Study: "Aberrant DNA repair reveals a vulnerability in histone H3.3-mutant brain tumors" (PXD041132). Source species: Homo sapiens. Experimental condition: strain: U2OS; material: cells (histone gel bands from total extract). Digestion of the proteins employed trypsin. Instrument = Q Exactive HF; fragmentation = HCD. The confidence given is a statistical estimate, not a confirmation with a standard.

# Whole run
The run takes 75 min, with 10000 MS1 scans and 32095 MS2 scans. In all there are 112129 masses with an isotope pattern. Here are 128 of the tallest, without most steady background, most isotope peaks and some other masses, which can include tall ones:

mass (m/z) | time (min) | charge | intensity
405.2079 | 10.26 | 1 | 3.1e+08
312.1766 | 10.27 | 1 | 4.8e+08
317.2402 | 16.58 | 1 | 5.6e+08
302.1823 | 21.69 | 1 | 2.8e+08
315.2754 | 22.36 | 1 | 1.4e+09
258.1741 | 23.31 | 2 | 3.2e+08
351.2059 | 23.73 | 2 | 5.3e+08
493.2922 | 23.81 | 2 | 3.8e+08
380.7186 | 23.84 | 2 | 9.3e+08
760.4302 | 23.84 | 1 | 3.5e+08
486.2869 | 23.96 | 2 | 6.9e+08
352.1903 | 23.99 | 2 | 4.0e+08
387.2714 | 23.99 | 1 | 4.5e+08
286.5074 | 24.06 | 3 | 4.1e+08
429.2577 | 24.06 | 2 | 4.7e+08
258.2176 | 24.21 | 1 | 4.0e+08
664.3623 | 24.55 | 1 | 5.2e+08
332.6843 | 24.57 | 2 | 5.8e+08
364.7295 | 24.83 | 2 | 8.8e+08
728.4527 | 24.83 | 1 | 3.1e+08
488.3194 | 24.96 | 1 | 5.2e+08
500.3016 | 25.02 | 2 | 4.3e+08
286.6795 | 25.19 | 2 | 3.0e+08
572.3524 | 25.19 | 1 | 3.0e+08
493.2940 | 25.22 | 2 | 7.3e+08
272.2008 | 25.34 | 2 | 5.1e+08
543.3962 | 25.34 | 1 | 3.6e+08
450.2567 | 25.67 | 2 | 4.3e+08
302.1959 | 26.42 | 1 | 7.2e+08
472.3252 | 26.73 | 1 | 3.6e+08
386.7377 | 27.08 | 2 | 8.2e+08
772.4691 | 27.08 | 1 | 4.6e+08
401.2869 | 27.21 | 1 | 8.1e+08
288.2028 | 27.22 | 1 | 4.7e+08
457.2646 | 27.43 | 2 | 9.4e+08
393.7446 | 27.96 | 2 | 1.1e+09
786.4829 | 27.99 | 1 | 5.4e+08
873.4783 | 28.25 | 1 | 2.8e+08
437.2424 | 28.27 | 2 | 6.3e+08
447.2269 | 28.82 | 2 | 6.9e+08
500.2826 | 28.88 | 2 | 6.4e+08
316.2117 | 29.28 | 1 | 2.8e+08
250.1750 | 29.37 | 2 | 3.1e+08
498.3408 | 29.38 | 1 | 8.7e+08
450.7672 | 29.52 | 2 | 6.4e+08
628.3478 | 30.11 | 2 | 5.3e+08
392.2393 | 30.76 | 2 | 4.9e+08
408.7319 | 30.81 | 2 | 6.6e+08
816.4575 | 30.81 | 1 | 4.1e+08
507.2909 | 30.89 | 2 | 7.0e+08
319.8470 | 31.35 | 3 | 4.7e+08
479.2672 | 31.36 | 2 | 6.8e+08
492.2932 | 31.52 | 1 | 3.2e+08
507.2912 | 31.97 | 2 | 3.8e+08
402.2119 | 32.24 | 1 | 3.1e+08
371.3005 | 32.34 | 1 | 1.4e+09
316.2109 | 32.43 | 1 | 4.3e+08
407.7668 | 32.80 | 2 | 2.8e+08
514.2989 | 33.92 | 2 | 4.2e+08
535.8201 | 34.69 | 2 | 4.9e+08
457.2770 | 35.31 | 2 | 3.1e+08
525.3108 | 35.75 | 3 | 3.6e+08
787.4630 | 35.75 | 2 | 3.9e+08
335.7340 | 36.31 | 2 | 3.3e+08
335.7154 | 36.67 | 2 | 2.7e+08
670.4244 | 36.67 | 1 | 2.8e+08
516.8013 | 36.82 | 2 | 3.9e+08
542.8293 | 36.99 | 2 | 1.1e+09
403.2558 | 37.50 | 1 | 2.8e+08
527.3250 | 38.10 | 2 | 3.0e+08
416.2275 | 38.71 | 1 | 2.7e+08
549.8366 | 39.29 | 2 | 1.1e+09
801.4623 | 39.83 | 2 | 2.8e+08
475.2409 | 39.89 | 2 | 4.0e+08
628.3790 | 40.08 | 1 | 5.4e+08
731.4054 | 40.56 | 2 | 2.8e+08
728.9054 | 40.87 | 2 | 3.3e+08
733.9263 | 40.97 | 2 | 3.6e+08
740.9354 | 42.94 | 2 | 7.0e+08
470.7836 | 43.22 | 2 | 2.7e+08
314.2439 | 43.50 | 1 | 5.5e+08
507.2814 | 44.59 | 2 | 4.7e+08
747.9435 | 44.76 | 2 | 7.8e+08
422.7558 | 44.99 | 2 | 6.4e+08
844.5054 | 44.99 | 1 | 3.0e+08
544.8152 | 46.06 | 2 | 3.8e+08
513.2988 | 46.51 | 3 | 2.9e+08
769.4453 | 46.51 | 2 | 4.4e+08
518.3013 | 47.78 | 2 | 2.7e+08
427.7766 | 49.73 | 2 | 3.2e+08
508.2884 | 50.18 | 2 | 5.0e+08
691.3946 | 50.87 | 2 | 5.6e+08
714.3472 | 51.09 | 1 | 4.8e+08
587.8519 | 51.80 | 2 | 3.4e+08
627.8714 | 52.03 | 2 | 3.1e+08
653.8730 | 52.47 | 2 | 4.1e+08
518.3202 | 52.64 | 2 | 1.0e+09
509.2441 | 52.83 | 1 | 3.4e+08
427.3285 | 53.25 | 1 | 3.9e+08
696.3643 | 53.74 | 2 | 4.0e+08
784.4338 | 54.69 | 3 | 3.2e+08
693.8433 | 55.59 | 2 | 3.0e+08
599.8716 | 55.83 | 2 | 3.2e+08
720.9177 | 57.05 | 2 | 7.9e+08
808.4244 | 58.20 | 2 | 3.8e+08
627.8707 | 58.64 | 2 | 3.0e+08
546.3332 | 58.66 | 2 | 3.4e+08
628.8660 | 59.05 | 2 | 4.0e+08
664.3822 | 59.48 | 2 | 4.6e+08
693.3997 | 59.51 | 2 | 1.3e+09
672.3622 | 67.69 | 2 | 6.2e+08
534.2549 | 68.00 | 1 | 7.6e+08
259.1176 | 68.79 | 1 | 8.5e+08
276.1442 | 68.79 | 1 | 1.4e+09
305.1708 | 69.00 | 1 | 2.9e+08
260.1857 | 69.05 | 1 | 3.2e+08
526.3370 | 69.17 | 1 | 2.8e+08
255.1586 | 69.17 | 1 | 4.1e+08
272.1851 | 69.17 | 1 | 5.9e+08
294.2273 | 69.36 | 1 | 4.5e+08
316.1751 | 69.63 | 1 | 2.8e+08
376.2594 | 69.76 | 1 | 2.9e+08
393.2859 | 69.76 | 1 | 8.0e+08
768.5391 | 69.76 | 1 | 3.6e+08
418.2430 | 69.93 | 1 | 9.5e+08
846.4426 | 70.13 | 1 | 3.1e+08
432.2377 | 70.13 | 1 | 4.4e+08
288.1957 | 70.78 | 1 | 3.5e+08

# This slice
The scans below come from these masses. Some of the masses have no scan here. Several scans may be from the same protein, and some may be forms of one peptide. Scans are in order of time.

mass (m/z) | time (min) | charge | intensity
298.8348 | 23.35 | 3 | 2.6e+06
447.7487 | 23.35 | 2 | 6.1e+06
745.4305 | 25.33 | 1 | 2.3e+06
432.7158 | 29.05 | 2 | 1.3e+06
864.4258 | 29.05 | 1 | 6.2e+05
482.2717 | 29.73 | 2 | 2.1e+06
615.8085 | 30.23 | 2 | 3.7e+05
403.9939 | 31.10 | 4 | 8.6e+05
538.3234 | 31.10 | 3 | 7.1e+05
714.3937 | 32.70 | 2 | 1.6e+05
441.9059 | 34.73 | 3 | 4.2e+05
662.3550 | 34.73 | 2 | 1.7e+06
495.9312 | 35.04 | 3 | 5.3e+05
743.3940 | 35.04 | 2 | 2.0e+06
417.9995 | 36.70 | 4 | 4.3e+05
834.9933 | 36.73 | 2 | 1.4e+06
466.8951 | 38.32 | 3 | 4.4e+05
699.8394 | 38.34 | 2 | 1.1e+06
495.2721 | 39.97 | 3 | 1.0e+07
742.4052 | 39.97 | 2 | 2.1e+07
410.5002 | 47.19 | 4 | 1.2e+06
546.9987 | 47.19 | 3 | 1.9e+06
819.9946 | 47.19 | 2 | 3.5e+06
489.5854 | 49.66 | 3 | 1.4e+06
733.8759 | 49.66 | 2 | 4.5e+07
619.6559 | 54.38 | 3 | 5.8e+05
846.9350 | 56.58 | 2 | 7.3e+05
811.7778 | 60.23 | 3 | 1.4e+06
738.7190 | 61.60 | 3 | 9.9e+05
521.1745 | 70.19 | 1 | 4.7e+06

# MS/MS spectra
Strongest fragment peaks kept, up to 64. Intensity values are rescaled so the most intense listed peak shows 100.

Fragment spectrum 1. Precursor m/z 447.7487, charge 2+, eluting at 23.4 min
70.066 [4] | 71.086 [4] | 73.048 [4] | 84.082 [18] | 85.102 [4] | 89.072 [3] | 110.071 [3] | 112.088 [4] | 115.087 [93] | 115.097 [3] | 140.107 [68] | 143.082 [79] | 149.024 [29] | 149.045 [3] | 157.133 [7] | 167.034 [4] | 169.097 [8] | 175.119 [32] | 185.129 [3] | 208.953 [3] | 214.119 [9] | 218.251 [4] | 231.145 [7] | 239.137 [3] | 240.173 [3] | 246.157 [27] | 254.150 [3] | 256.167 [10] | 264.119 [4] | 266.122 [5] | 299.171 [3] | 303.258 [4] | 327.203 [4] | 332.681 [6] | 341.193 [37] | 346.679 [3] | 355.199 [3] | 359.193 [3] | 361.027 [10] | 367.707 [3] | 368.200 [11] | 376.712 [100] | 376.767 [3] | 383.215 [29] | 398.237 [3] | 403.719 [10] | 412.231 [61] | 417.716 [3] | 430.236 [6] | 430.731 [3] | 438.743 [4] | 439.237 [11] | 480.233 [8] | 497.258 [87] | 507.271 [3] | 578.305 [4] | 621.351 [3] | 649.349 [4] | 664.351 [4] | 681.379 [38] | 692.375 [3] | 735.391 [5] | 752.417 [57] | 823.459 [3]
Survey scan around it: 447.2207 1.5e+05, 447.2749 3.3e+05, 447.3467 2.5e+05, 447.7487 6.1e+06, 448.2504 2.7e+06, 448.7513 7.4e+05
Rank 1: AAAK[+56.0262]NHAR - 90%
From: Bifunctional purine biosynthesis protein ATIC (ATIC, P31939)
Peaks accounted for: [(376.71, "y6(2+)"), (115.09, "a2"), (497.26, "y4"), (143.08, "b2"), (412.23, "y7(2+)"), (752.42, "y6"), (681.38, "y5"), (341.19, "y5(2+)"), (175.12, "y1"), (383.22, "y3"), (246.16, "y2"), (439.24, "p-17(2+)"), (368.20, "y6-17(2+)"), (256.17, "int AK[+56.0262]"), (403.72, "y7-17(2+)"), (214.12, "b3"), (480.23, "y4-17"), (332.68, "y5-17(2+)"), (735.39, "y6-17"), (327.20, "int AAK[+56.0262]"), (438.74, "p-18(2+)"), (664.35, "y5-17"), (112.09, "Imm-R-17"), (398.24, "b4"), (299.17, "int K[+56.0262]N"), (823.46, "y7"), (507.27, "int AK[+56.0262]NH"), (110.07, "Imm-H")]

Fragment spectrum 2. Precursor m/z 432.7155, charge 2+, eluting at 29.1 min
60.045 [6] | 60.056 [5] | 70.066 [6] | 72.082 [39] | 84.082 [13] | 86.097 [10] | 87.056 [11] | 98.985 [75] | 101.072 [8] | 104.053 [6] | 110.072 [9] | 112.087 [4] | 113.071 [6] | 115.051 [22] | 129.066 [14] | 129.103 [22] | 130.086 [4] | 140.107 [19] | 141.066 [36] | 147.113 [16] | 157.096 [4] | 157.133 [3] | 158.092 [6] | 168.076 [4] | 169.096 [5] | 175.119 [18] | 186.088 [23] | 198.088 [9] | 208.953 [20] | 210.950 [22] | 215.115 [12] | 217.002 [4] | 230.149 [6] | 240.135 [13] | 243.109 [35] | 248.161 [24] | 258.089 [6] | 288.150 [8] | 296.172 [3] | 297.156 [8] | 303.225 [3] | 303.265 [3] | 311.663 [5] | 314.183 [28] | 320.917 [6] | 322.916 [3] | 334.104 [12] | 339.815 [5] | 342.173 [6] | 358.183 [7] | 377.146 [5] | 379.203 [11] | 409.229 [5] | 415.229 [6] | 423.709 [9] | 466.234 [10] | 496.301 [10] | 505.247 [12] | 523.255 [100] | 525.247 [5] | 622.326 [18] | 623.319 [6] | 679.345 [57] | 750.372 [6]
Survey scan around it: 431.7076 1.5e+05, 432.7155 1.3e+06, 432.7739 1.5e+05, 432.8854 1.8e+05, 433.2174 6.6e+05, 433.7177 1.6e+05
Rank 1: GGAGVGSMTK - 99%
From: Small ribosomal subunit protein eS19 (RPS19, P39019)
Peaks accounted for: [(523.26, "y5"), (679.35, "y7"), (72.08, "Imm-V"), (243.11, "b4"), (314.18, "a5"), (248.16, "y2"), (186.09, "b3"), (129.10, "y1-18"), (115.05, "b2"), (622.33, "y6"), (147.11, "y1"), (129.07, "int GA"), (84.08, "Imm-K-17"), (505.25, "y5-18"), (215.12, "a4"), (379.20, "y3"), (87.06, "a2"), (466.23, "y4"), (423.71, "p-18(2+)"), (101.07, "int GA-28"), (230.15, "y2-18"), (342.17, "b5"), (104.05, "Imm-M"), (158.09, "a3"), (60.05, "Imm-S"), (311.66, "y6(2+)"), (157.10, "int GV"), (130.09, "y1-17"), (168.08, "b3-18")]

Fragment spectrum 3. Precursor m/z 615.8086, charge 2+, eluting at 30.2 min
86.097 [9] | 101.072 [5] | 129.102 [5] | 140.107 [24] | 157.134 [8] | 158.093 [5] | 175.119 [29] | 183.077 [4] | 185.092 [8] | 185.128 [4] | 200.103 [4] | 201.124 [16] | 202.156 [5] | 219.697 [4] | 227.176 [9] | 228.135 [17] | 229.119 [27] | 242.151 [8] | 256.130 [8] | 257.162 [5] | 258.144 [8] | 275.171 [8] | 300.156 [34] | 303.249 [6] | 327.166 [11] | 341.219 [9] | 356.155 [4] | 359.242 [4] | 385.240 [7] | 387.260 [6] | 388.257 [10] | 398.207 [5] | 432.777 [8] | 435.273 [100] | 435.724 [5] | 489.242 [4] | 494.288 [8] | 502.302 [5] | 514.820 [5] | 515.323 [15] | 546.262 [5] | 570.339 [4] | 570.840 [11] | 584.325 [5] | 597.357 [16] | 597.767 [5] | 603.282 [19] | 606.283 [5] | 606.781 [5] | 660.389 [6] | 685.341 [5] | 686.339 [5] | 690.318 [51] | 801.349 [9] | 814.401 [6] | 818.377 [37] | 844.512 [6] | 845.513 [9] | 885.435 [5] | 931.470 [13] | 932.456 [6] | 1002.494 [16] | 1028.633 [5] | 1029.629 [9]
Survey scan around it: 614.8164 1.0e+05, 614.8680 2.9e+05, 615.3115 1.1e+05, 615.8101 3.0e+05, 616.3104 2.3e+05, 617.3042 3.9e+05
Rank 1: VEALQSGGGQER - 99%
From: Cysteine desulfurase (NFS1, Q9Y697)
Peaks accounted for: [(690.32, "y7"), (818.38, "y8"), (300.16, "b3"), (175.12, "y1"), (229.12, "b2"), (603.28, "y6"), (1002.49, "y10"), (201.12, "a2"), (801.35, "y8-17"), (86.10, "Imm-L/I"), (101.07, "Imm-Q"), (546.26, "y5"), (158.09, "y1-17"), (489.24, "y4")]

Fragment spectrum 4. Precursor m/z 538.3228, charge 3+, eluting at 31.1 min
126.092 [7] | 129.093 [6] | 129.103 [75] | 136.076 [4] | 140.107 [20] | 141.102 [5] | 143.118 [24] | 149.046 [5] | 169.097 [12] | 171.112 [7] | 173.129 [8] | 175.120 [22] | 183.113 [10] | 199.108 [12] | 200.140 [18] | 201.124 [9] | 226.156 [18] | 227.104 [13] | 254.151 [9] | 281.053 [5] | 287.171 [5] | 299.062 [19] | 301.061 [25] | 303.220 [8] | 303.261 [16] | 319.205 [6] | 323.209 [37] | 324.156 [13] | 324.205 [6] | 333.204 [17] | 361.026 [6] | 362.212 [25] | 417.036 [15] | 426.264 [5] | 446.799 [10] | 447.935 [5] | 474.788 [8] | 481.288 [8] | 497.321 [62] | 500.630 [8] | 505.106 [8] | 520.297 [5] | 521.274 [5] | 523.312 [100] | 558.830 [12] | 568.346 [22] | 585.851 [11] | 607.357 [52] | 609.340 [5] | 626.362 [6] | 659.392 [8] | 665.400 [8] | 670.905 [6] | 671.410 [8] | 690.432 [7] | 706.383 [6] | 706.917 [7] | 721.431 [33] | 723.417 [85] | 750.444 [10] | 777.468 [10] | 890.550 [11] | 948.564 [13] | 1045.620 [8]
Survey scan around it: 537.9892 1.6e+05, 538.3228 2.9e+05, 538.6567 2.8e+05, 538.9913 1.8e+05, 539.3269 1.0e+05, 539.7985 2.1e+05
Rank 1: LSAKPAPPKPEPRPK - 85%; alternatively other - 15%
Peaks accounted for: [(523.31, "y9(2+)"), (723.42, "y6"), (129.10, "y1-18"), (497.32, "y4"), (607.36, "b12(2+)"), (323.21, "int PPK"), (362.21, "y6(2+)"), (568.35, "b6"), (200.14, "int AK"), (226.16, "y2-18"), (333.20, "b7(2+)"), (948.56, "y8"), (324.16, "int PEP"), (227.10, "int PE"), (169.10, "int PA"), (558.83, "b11(2+)"), (199.11, "int PE-28"), (890.55, "b9"), (183.11, "b2-18"), (750.44, "y14(2+)"), (254.15, "b3-18"), (201.12, "b2"), (1045.62, "y9"), (474.79, "y8(2+)"), (671.41, "y12(2+)"), (500.63, "y14(3+)"), (173.13, "a2"), (665.40, "b7"), (706.92, "y13(2+)"), (626.36, "y5"), (706.38, "y6-17"), (287.17, "int SAK"), (426.26, "y7(2+)"), (141.10, "int PA-28"), (609.34, "y5-17")]

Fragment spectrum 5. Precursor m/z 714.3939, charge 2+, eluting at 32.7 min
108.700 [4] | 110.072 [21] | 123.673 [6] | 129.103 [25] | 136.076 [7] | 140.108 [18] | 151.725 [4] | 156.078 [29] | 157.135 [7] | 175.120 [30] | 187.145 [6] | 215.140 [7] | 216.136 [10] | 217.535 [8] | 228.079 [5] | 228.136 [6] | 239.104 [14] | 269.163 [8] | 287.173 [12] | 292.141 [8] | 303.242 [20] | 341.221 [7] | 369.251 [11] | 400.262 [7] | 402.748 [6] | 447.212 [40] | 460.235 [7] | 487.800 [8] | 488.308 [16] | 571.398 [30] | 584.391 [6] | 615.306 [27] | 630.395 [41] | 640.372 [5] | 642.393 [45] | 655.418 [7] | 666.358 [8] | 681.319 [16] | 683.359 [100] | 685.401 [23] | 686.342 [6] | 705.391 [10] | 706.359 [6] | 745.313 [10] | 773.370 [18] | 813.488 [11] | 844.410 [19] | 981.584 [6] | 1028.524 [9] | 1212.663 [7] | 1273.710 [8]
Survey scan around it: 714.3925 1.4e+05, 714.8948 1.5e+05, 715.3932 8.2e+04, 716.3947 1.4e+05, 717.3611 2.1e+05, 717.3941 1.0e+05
Rank 1: SKALK[+56.0262]ASAPAPGHH - 90%
From: ATP synthase F(0) complex subunit j, mitochondrial (ATP5MJ, P56378)
Peaks accounted for: [(447.21, "y4"), (156.08, "y1"), (615.31, "y6"), (110.07, "Imm-H"), (844.41, "y9"), (773.37, "y8"), (287.17, "b3"), (813.49, "b8"), (369.25, "int ALK[+56.0262]"), (216.14, "b2"), (705.39, "p-18(2+)"), (1028.52, "y10"), (269.16, "b3-18"), (292.14, "int PGH"), (655.42, "b6"), (1212.66, "y12"), (460.24, "int PAPGH"), (400.26, "b4"), (686.34, "y7"), (981.58, "b10")]

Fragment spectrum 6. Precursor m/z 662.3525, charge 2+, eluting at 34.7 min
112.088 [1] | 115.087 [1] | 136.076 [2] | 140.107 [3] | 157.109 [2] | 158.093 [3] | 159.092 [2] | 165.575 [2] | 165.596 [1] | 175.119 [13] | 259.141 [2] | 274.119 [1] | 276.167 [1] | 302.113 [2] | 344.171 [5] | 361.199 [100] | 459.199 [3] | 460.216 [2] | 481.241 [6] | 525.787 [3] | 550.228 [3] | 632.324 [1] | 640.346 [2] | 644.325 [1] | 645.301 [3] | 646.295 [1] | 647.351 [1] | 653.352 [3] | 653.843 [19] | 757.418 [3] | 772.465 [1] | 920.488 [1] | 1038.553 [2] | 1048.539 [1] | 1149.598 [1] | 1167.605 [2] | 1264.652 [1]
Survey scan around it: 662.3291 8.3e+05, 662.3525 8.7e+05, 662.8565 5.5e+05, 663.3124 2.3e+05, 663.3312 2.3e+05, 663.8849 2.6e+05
Rank 1: RESSLK[+56.0262]YQTR - 90%
From: Mitotic checkpoint protein BUB3 (BUB3, O43684)
Peaks accounted for: [(653.84, "p-17(2+)"), (175.12, "y1"), (158.09, "y1-17"), (757.42, "b6"), (653.35, "p-18(2+)"), (1167.61, "y9"), (1038.55, "y8"), (157.11, "y1-18"), (460.22, "b4"), (259.14, "y2-17"), (136.08, "Imm-Y"), (920.49, "b7"), (276.17, "y2"), (112.09, "Imm-R-17"), (1048.54, "b8"), (1149.60, "b9")]

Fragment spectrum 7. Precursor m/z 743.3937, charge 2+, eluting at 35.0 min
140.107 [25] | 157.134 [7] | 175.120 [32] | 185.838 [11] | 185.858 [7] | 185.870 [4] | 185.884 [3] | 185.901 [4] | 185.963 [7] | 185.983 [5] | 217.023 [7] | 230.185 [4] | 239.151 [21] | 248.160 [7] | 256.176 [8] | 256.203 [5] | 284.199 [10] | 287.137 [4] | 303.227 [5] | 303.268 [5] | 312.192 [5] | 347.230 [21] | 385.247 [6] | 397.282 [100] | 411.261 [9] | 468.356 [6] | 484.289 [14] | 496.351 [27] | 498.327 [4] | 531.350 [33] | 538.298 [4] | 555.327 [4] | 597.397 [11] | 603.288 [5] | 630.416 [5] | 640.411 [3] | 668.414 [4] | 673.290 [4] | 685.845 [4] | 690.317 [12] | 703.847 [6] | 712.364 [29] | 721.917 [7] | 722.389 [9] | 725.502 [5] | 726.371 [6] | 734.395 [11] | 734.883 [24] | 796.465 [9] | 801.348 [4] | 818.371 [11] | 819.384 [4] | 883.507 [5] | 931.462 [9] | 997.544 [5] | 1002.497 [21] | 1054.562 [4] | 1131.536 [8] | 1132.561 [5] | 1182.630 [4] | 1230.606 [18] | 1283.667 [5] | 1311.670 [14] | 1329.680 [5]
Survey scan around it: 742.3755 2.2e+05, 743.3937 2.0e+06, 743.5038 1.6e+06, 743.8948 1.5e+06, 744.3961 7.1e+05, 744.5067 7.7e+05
Against scan 3, the neutral mass is about 255.17 Da heavier. Shared peaks include scan 3's y1, y6, y7, y8 and y10. Shifted by that mass: scan 3's b2 to 484.29 (b4 here), b3 to 555.33 (b5 here).
Rank 1: VRVEALQSGGGQER - 99%
From: Cysteine desulfurase (NFS1, Q9Y697)
Peaks accounted for: [(175.12, "y1"), (734.88, "p-17(2+)"), (239.15, "b2-17"), (1002.50, "y10"), (1230.61, "y12"), (1311.67, "b13"), (484.29, "b4"), (690.32, "y7"), (734.40, "p-18(2+)"), (818.37, "y8"), (796.47, "b7"), (931.46, "y9"), (256.18, "b2"), (1131.54, "y11"), (883.51, "b8"), (1283.67, "a13"), (997.54, "b10"), (603.29, "y6"), (668.41, "b6"), (287.14, "y2-17"), (538.30, "b5-17"), (1182.63, "b12"), (555.33, "b5"), (801.35, "y8-17"), (673.29, "y7-17"), (1054.56, "b11"), (640.41, "a6")]

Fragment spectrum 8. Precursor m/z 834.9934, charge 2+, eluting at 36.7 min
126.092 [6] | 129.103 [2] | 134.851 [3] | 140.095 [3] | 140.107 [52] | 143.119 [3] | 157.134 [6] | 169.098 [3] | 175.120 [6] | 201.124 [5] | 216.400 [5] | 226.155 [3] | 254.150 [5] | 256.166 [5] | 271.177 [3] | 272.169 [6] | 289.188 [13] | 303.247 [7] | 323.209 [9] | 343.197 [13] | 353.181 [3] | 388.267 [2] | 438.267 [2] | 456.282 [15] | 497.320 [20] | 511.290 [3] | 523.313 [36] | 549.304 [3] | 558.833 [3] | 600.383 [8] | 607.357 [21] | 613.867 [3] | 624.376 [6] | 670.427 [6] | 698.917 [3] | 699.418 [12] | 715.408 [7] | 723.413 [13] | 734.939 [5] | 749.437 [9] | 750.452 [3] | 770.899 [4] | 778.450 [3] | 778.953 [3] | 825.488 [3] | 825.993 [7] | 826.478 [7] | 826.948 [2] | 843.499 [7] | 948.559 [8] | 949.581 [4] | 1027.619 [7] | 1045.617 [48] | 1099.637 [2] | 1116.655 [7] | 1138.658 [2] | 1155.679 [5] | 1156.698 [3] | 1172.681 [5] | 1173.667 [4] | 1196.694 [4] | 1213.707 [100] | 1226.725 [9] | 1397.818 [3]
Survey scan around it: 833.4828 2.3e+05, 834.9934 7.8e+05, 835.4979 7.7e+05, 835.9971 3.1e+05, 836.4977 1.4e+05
Rank 1: LSAK[+56.0262]PAPPKPEPKPR - 90%
From: High mobility group nucleosome-binding domain-containing protein 3 (HMGN3, Q15651)
Peaks accounted for: [(1213.71, "y11"), (1045.62, "y9"), (523.31, "y9(2+)"), (607.36, "y11(2+)"), (497.32, "y4"), (456.28, "b4"), (723.41, "y6"), (343.20, "int SAK[+56.0262]"), (699.42, "b13(2+)"), (323.21, "int PPK"), (948.56, "y8"), (1116.66, "y10"), (826.48, "p-17(2+)"), (825.99, "p-18(2+)"), (175.12, "y1"), (272.17, "y2"), (624.38, "b6"), (1172.68, "b11"), (256.17, "int AK[+56.0262]"), (201.12, "b2"), (254.15, "b3-18"), (734.94, "y13(2+)"), (1196.69, "y11-17"), (778.95, "y14(2+) iso1"), (558.83, "y10(2+)"), (549.30, "int PPKPE"), (169.10, "int PA"), (778.45, "y14(2+)"), (1397.82, "b13"), (226.16, "int PK"), (1099.64, "y10-17"), (438.27, "b4-18")]

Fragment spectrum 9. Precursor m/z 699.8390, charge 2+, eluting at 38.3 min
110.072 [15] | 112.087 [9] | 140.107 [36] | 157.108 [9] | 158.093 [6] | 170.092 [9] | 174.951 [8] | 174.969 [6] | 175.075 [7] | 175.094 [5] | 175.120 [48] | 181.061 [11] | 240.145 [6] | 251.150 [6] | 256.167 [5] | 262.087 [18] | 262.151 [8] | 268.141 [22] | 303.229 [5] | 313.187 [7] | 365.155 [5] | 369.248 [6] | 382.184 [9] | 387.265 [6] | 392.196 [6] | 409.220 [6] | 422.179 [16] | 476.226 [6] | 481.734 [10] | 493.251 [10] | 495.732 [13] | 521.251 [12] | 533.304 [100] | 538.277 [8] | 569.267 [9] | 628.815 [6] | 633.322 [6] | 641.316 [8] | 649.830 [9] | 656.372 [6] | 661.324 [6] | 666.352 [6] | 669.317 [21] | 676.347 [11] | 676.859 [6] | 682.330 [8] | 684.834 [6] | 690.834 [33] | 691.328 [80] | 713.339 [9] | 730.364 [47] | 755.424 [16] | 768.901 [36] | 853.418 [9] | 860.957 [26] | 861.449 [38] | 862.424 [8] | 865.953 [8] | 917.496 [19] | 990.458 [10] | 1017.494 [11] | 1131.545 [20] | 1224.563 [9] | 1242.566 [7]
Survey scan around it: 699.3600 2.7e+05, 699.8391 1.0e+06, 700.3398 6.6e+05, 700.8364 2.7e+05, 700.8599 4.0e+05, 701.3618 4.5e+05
Rank 1: [-17.0265]-QRNGVMPSHFSR - 99%
From: Small ribosomal subunit protein eS19 (RPS19, P39019)
Peaks accounted for: [(691.33, "p-17(2+)"), (175.12, "y1"), (730.36, "y6"), (690.83, "p-18(2+)"), (268.14, "b2"), (669.32, "b6"), (1131.55, "y10"), (422.18, "b4-17"), (110.07, "Imm-H"), (495.73, "b9(2+)"), (521.25, "b5-17"), (1017.49, "y9"), (990.46, "b9"), (382.18, "b3"), (1224.56, "b11"), (112.09, "Imm-R-17"), (157.11, "y1-18"), (713.34, "y6-17"), (569.27, "b10(2+)"), (641.32, "a6"), (538.28, "b5"), (262.15, "y2"), (392.20, "y3-17"), (240.15, "a2"), (409.22, "y3"), (158.09, "y1-17"), (365.16, "b3-17")]

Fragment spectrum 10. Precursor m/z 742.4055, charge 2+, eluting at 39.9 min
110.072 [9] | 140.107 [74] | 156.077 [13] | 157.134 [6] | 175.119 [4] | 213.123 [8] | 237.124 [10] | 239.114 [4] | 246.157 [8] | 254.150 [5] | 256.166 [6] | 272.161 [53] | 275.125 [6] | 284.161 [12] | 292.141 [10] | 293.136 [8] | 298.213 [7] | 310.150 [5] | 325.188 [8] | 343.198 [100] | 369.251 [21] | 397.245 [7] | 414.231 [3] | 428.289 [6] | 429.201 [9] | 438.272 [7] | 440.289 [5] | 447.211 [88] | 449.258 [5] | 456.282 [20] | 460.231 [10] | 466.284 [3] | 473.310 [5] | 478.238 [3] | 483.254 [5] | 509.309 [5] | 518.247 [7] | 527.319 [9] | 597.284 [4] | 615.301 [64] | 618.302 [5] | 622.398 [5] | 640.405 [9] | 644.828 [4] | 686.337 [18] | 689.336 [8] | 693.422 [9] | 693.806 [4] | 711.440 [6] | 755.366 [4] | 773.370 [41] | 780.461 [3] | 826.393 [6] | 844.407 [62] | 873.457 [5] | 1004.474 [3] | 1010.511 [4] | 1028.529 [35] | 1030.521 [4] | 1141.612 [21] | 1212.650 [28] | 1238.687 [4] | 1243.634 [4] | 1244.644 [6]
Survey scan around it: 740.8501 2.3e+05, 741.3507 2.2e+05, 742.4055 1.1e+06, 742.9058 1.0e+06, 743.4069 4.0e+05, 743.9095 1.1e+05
Against scan 5, this peptide measures about 56.02 Da heavier. Recurring here: scan 5's y1, y4, y6, y7, y8, y9, y10 and y12. Moved by the same mass: scan 5's b2 to 272.16, b3 to 343.20, b4 to 456.28, b6 to 711.44.
Rank 1: SK[+56.0262]ALK[+56.0262]ASAPAPGHH - 90%
From: ATP synthase F(0) complex subunit j, mitochondrial (ATP5MJ, P56378)
Peaks accounted for: [(343.20, "b3"), (447.21, "y4"), (615.30, "y6"), (844.41, "y9"), (272.16, "b2"), (773.37, "y8"), (1028.53, "y10"), (1212.65, "y12"), (1141.61, "y11"), (369.25, "int K[+56.0262]AL"), (456.28, "b4"), (686.34, "y7"), (156.08, "y1"), (460.23, "int PAPGH"), (292.14, "int PGH"), (640.41, "b5"), (110.07, "Imm-H"), (429.20, "y4-18"), (293.14, "y2"), (325.19, "b3-18"), (438.27, "b4-18"), (298.21, "int LK[+56.0262]"), (518.25, "y5"), (256.17, "int K[+56.0262]A"), (826.39, "y9-18"), (711.44, "b6"), (428.29, "a4"), (275.13, "y2-18"), (440.29, "int ALK[+56.0262]A"), (622.40, "b5-18"), (254.15, "b2-18"), (1010.51, "y10-18"), (755.37, "y8-18"), (780.46, "b7-18")]

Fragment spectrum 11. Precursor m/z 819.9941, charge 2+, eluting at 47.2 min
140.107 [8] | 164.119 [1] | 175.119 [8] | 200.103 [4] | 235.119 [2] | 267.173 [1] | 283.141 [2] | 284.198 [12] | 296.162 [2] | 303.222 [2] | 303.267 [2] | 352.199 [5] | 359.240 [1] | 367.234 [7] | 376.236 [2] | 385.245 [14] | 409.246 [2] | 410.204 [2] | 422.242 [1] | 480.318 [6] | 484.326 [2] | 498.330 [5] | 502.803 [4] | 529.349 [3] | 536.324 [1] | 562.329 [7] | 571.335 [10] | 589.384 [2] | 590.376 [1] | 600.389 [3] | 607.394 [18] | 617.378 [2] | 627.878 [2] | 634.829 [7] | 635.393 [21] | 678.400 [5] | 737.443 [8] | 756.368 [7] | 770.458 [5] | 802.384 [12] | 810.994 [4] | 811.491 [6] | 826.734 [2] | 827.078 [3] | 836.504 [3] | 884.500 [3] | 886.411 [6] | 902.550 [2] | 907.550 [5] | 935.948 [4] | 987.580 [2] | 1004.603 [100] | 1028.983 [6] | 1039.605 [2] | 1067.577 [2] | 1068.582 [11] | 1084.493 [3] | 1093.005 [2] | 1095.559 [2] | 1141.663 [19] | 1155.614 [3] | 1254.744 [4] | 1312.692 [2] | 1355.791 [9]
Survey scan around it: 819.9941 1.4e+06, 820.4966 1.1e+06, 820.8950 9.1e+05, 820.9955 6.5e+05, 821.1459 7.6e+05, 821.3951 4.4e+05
Rank 1: VK[+56.0262]TLHPAVHAGILAR - 90%
From: Bifunctional purine biosynthesis protein ATIC (ATIC, P31939)
Peaks accounted for: [(1004.60, "y10"), (635.39, "b5"), (1141.66, "y11"), (607.39, "a5"), (385.25, "b3"), (284.20, "b2"), (571.34, "y11(2+)"), (1355.79, "y13"), (737.44, "y7"), (175.12, "y1"), (367.23, "b3-18"), (480.32, "b4-18"), (811.49, "p-17(2+)"), (678.40, "y13(2+)"), (498.33, "b4"), (907.55, "y9"), (352.20, "int TLH"), (770.46, "y14(2+)"), (502.80, "y10(2+)"), (1254.74, "y12"), (810.99, "p-18(2+)"), (836.50, "y8"), (600.39, "y6"), (529.35, "y5"), (987.58, "y10-17"), (617.38, "b5-18"), (902.55, "b8"), (235.12, "int HP"), (627.88, "y12(2+)"), (1039.61, "b9"), (267.17, "b2-17"), (359.24, "y3"), (536.32, "int K[+56.0262]TLH")]

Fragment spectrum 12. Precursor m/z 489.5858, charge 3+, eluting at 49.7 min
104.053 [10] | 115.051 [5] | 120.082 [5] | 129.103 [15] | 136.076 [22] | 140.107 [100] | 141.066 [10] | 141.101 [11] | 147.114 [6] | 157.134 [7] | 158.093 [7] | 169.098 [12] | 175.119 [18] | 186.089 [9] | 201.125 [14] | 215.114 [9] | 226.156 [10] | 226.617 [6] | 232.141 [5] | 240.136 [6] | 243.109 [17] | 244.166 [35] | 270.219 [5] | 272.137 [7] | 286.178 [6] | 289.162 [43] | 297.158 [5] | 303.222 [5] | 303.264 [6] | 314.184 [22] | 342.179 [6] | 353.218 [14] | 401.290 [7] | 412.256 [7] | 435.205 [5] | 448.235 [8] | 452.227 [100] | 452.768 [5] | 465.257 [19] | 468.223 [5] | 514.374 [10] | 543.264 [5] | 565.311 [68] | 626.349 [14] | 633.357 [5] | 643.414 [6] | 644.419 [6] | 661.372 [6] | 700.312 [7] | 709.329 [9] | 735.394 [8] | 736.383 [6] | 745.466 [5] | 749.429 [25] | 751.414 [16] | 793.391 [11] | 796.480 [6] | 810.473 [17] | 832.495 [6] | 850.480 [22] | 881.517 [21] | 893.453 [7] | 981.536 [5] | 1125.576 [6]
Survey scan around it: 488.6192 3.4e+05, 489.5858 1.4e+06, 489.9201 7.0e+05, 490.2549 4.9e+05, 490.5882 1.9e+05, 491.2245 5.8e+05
Relative to scan 2, this peptide measures about 602.32 Da heavier. The peaks in common include that scan's b2, b3, b4 and b5. Moved by the same mass: that scan's y1 to 749.43 (y6 here), y2 to 850.48 (y7 here), y5 to 1125.58 (y10 here).
Rank 1: GGAGVGSMTK[+56.0262]IYGGR - 90%
From: Small ribosomal subunit protein eS19 (RPS19, P39019)
Peaks accounted for: [(452.23, "y4"), (565.31, "y5"), (289.16, "y3"), (749.43, "y6"), (136.08, "Imm-Y"), (850.48, "y7"), (314.18, "a5"), (175.12, "y1"), (243.11, "b4"), (104.05, "Imm-M"), (215.11, "y2-17"), (186.09, "b3"), (700.31, "b9-18"), (158.09, "a3"), (272.14, "y3-17"), (1125.58, "y10"), (226.62, "y4(2+)"), (342.18, "b5"), (286.18, "int TK[+56.0262]"), (232.14, "y2"), (468.22, "b7-18"), (435.21, "y4-17"), (115.05, "b2")]

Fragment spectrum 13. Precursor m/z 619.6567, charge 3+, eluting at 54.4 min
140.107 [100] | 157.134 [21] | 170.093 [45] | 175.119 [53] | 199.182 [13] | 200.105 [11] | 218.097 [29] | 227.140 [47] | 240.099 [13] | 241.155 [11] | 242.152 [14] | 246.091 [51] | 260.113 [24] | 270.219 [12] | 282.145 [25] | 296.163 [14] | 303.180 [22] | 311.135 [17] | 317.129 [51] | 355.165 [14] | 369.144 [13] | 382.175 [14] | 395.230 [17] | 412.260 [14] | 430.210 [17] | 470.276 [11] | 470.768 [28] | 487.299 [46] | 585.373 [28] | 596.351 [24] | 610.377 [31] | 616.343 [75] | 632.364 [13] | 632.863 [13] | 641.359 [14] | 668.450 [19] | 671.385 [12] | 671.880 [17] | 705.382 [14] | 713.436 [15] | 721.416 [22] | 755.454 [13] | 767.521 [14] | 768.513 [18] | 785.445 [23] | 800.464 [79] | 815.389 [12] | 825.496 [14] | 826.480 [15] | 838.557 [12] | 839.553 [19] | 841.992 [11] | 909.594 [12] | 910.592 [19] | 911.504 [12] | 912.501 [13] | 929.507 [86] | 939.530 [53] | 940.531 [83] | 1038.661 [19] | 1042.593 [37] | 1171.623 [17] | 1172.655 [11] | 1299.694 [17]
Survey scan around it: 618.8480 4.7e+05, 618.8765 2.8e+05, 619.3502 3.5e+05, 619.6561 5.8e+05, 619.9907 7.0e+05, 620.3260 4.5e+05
Rank 1: NMAIQQELEK[+56.0262]EK[+56.0262]QR - 90%
From: STAM-binding protein (STAMBP, O95630)
Peaks accounted for: [(929.51, "y6"), (800.46, "y5"), (616.34, "y4"), (175.12, "y1"), (246.09, "b2"), (317.13, "b3"), (487.30, "y3"), (1042.59, "y7"), (218.10, "a2"), (303.18, "y2"), (1299.69, "y9"), (430.21, "b4"), (912.50, "y6-18 iso1"), (911.50, "y6-18"), (470.28, "y3-17")]

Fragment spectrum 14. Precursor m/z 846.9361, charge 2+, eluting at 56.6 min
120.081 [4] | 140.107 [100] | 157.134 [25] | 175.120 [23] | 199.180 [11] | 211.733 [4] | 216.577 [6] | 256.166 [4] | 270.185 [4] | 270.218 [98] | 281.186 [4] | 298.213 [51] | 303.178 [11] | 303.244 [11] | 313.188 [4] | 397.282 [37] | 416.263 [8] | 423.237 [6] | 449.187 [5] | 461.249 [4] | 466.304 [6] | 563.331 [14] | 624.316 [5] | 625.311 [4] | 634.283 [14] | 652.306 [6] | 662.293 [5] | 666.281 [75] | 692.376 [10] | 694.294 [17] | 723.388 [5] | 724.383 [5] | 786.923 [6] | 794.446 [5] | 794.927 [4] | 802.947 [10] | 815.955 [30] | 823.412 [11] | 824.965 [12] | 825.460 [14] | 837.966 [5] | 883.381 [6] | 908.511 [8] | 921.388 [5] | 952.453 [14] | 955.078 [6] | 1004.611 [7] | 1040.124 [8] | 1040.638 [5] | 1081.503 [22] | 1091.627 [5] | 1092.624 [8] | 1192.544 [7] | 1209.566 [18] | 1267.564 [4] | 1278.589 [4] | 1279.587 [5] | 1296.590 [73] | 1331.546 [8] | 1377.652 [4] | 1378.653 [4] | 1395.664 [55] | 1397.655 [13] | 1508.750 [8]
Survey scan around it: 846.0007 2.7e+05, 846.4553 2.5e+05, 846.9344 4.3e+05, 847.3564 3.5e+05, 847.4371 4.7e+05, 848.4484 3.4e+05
Rank 1: K[+56.0262]LVSQEEMEFIQR - 90%
From: Alpha-ketoglutarate dehydrogenase component 4 (KGD4, P82909)
Peaks accounted for: [(270.22, "a2"), (1296.59, "y10"), (1395.66, "y11"), (298.21, "b2"), (397.28, "b3"), (157.13, "a1"), (175.12, "y1"), (1081.50, "y8"), (1209.57, "y9"), (952.45, "y7"), (563.33, "y4"), (303.18, "y2"), (823.41, "y6"), (692.38, "y5"), (1508.75, "y12"), (416.26, "y3"), (1192.54, "y9-17"), (466.30, "b4-18"), (1279.59, "y10-18 iso1"), (724.38, "b6-17"), (1378.65, "y11-18 iso1"), (120.08, "Imm-F"), (281.19, "b2-17"), (1278.59, "y10-18"), (1377.65, "y11-18")]

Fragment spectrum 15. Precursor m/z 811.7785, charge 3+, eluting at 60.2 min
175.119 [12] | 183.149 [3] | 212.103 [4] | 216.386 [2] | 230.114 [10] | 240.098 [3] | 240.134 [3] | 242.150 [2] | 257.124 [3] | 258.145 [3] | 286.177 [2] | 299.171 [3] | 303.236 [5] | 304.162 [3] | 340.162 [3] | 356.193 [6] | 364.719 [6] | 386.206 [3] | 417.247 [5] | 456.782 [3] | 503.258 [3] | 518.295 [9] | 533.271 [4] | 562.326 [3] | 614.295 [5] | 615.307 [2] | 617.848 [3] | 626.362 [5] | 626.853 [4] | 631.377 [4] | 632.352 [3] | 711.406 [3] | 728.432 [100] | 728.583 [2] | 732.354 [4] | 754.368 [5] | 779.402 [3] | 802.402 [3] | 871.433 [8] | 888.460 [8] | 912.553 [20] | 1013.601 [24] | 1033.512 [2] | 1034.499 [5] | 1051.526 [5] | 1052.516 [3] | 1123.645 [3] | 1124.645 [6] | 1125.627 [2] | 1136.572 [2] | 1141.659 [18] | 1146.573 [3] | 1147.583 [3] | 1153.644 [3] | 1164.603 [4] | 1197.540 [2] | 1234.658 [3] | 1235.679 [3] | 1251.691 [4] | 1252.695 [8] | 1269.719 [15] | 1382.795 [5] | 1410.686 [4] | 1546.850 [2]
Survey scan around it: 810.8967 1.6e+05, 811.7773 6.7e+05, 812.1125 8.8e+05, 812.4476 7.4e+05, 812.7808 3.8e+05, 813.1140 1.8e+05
Rank 1: GVTQFGNK[+56.0262]YIQQTK[+56.0262]PLTLER - 90%
From: Cleavage and polyadenylation specificity factor subunit 5 (NUDT21, O43809)
Peaks accounted for: [(728.43, "y6"), (1013.60, "y8"), (912.55, "y7"), (1141.66, "y9"), (1269.72, "y10"), (175.12, "y1"), (230.11, "int TQ"), (518.30, "y4"), (888.46, "b8"), (1252.70, "y10-17"), (871.43, "b8-17"), (356.19, "int GNK[+56.0262]"), (364.72, "y6(2+)"), (1124.65, "y9-17"), (626.36, "y10-18(2+)"), (1382.80, "y11"), (417.25, "y3"), (1034.50, "b9-17"), (1051.53, "b9"), (533.27, "b5"), (626.85, "y10-17(2+)"), (212.10, "int TQ-18"), (1164.60, "b10"), (631.38, "y5"), (1147.58, "b10-17"), (562.33, "y9-18(2+)"), (456.78, "y7(2+)"), (258.15, "b3"), (304.16, "y2"), (711.41, "y6-17"), (1123.65, "y9-18"), (299.17, "int NK[+56.0262]"), (240.13, "b3-18"), (257.12, "int QQ"), (386.21, "b4"), (286.18, "int TK[+56.0262]"), (242.15, "int IQ"), (1033.51, "b9-18")]

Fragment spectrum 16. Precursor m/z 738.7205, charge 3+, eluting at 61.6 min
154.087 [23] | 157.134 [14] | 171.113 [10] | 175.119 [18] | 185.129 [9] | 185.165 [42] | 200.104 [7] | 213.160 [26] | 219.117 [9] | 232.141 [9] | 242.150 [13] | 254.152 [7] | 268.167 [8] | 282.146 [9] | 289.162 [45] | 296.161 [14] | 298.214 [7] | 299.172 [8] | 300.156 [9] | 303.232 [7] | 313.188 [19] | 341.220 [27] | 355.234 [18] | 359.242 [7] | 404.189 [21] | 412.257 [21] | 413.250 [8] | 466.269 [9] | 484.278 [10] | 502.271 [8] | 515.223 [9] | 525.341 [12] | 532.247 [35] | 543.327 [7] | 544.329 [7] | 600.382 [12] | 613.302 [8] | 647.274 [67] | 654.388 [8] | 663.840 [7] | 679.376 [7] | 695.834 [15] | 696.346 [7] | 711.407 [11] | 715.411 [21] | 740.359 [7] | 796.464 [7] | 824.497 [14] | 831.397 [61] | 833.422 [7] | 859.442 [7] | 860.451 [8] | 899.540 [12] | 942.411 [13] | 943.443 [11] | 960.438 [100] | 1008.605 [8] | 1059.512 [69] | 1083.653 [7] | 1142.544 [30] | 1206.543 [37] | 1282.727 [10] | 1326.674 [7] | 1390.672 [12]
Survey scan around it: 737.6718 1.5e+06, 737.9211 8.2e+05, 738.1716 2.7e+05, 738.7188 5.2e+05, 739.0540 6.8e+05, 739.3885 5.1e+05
Rank 1: VLQALEGLK[+56.0262]M[+15.9949]VEK[+56.0262]DQDGGR - 90%
From: Small ribosomal subunit protein eS19 (RPS19, P39019)
Peaks accounted for: [(960.44, "y8"), (1059.51, "y9"), (647.27, "y6"), (831.40, "y7"), (289.16, "y3"), (185.17, "a2"), (1206.54, "y10"), (532.25, "y5"), (1142.54, "y10-64"), (341.22, "b3"), (213.16, "b2"), (404.19, "y4"), (412.26, "b4"), (313.19, "int LQA"), (355.23, "int GLK[+56.0262]"), (175.12, "y1"), (695.83, "y11(2+)"), (824.50, "b8"), (157.13, "int AL-28"), (242.15, "int LQ"), (1390.67, "y11"), (525.34, "b5"), (711.41, "b7"), (171.11, "int GL"), (484.28, "int EGLK[+56.0262]"), (300.16, "int K[+56.0262]D"), (515.22, "y5-17"), (232.14, "y2"), (185.13, "int AL"), (1008.61, "b9"), (654.39, "b6"), (502.27, "int GLK[+56.0262]M[+15.9949]"), (200.10, "int QA"), (1326.67, "y11-64"), (663.84, "y11-64(2+)"), (298.21, "int LK[+56.0262]")]

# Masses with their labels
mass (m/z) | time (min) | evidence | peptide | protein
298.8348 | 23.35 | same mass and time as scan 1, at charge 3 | AAAK[+56.0262]NHAR | ATIC
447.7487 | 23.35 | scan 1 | AAAK[+56.0262]NHAR | ATIC
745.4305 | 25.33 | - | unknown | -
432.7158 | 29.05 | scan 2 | GGAGVGSMTK | RPS19
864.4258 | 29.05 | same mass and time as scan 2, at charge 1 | GGAGVGSMTK | RPS19
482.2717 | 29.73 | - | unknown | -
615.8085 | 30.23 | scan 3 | VEALQSGGGQER | NFS1
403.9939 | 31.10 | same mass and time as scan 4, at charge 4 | LSAKPAPPKPEPRPK | -
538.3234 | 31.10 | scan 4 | LSAKPAPPKPEPRPK | -
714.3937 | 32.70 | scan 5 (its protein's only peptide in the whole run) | SKALK[+56.0262]ASAPAPGHH | ATP5MJ (rests on one peptide)
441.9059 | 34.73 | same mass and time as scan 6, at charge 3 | RESSLK[+56.0262]YQTR | BUB3
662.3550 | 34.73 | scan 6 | RESSLK[+56.0262]YQTR | BUB3
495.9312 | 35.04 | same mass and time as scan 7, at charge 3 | VRVEALQSGGGQER | NFS1
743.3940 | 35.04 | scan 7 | VRVEALQSGGGQER | NFS1
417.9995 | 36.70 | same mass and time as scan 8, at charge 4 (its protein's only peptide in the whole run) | LSAK[+56.0262]PAPPKPEPKPR | HMGN3 (rests on one peptide)
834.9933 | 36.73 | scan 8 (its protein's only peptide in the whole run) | LSAK[+56.0262]PAPPKPEPKPR | HMGN3 (rests on one peptide)
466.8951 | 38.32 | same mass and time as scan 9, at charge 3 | [-17.0265]-QRNGVMPSHFSR | RPS19
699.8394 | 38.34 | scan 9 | [-17.0265]-QRNGVMPSHFSR | RPS19
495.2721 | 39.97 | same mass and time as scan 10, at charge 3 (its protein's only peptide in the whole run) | SK[+56.0262]ALK[+56.0262]ASAPAPGHH | ATP5MJ (rests on one peptide)
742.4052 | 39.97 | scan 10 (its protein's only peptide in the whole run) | SK[+56.0262]ALK[+56.0262]ASAPAPGHH | ATP5MJ (rests on one peptide)
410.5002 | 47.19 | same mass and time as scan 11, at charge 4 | VK[+56.0262]TLHPAVHAGILAR | ATIC
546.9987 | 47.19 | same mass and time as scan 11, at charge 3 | VK[+56.0262]TLHPAVHAGILAR | ATIC
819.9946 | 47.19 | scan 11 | VK[+56.0262]TLHPAVHAGILAR | ATIC
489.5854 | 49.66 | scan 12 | GGAGVGSMTK[+56.0262]IYGGR | RPS19
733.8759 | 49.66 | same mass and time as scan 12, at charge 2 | GGAGVGSMTK[+56.0262]IYGGR | RPS19
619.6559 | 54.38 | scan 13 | NMAIQQELEK[+56.0262]EK[+56.0262]QR | STAMBP
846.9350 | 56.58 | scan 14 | K[+56.0262]LVSQEEMEFIQR | KGD4
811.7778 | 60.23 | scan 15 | GVTQFGNK[+56.0262]YIQQTK[+56.0262]PLTLER | NUDT21
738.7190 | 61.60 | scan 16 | VLQALEGLK[+56.0262]M[+15.9949]VEK[+56.0262]DQDGGR | RPS19
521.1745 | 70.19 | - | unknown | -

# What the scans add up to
- Scans 1 and 11: 2 peptides of Bifunctional purine biosynthesis protein ATIC (ATIC, P31939). These scans cover residues 65-79 and 134-141 of its 592 residues.
- Scans 2, 9, 12 and 16: 4 peptides of Small ribosomal subunit protein eS19 (RPS19, P39019). These scans cover residues 68-94 and 103-121 of its 145 residues.
- Scans 3 and 7: 2 peptides of Cysteine desulfurase (NFS1, Q9Y697). These scans cover residues 276-289 of its 457 residues.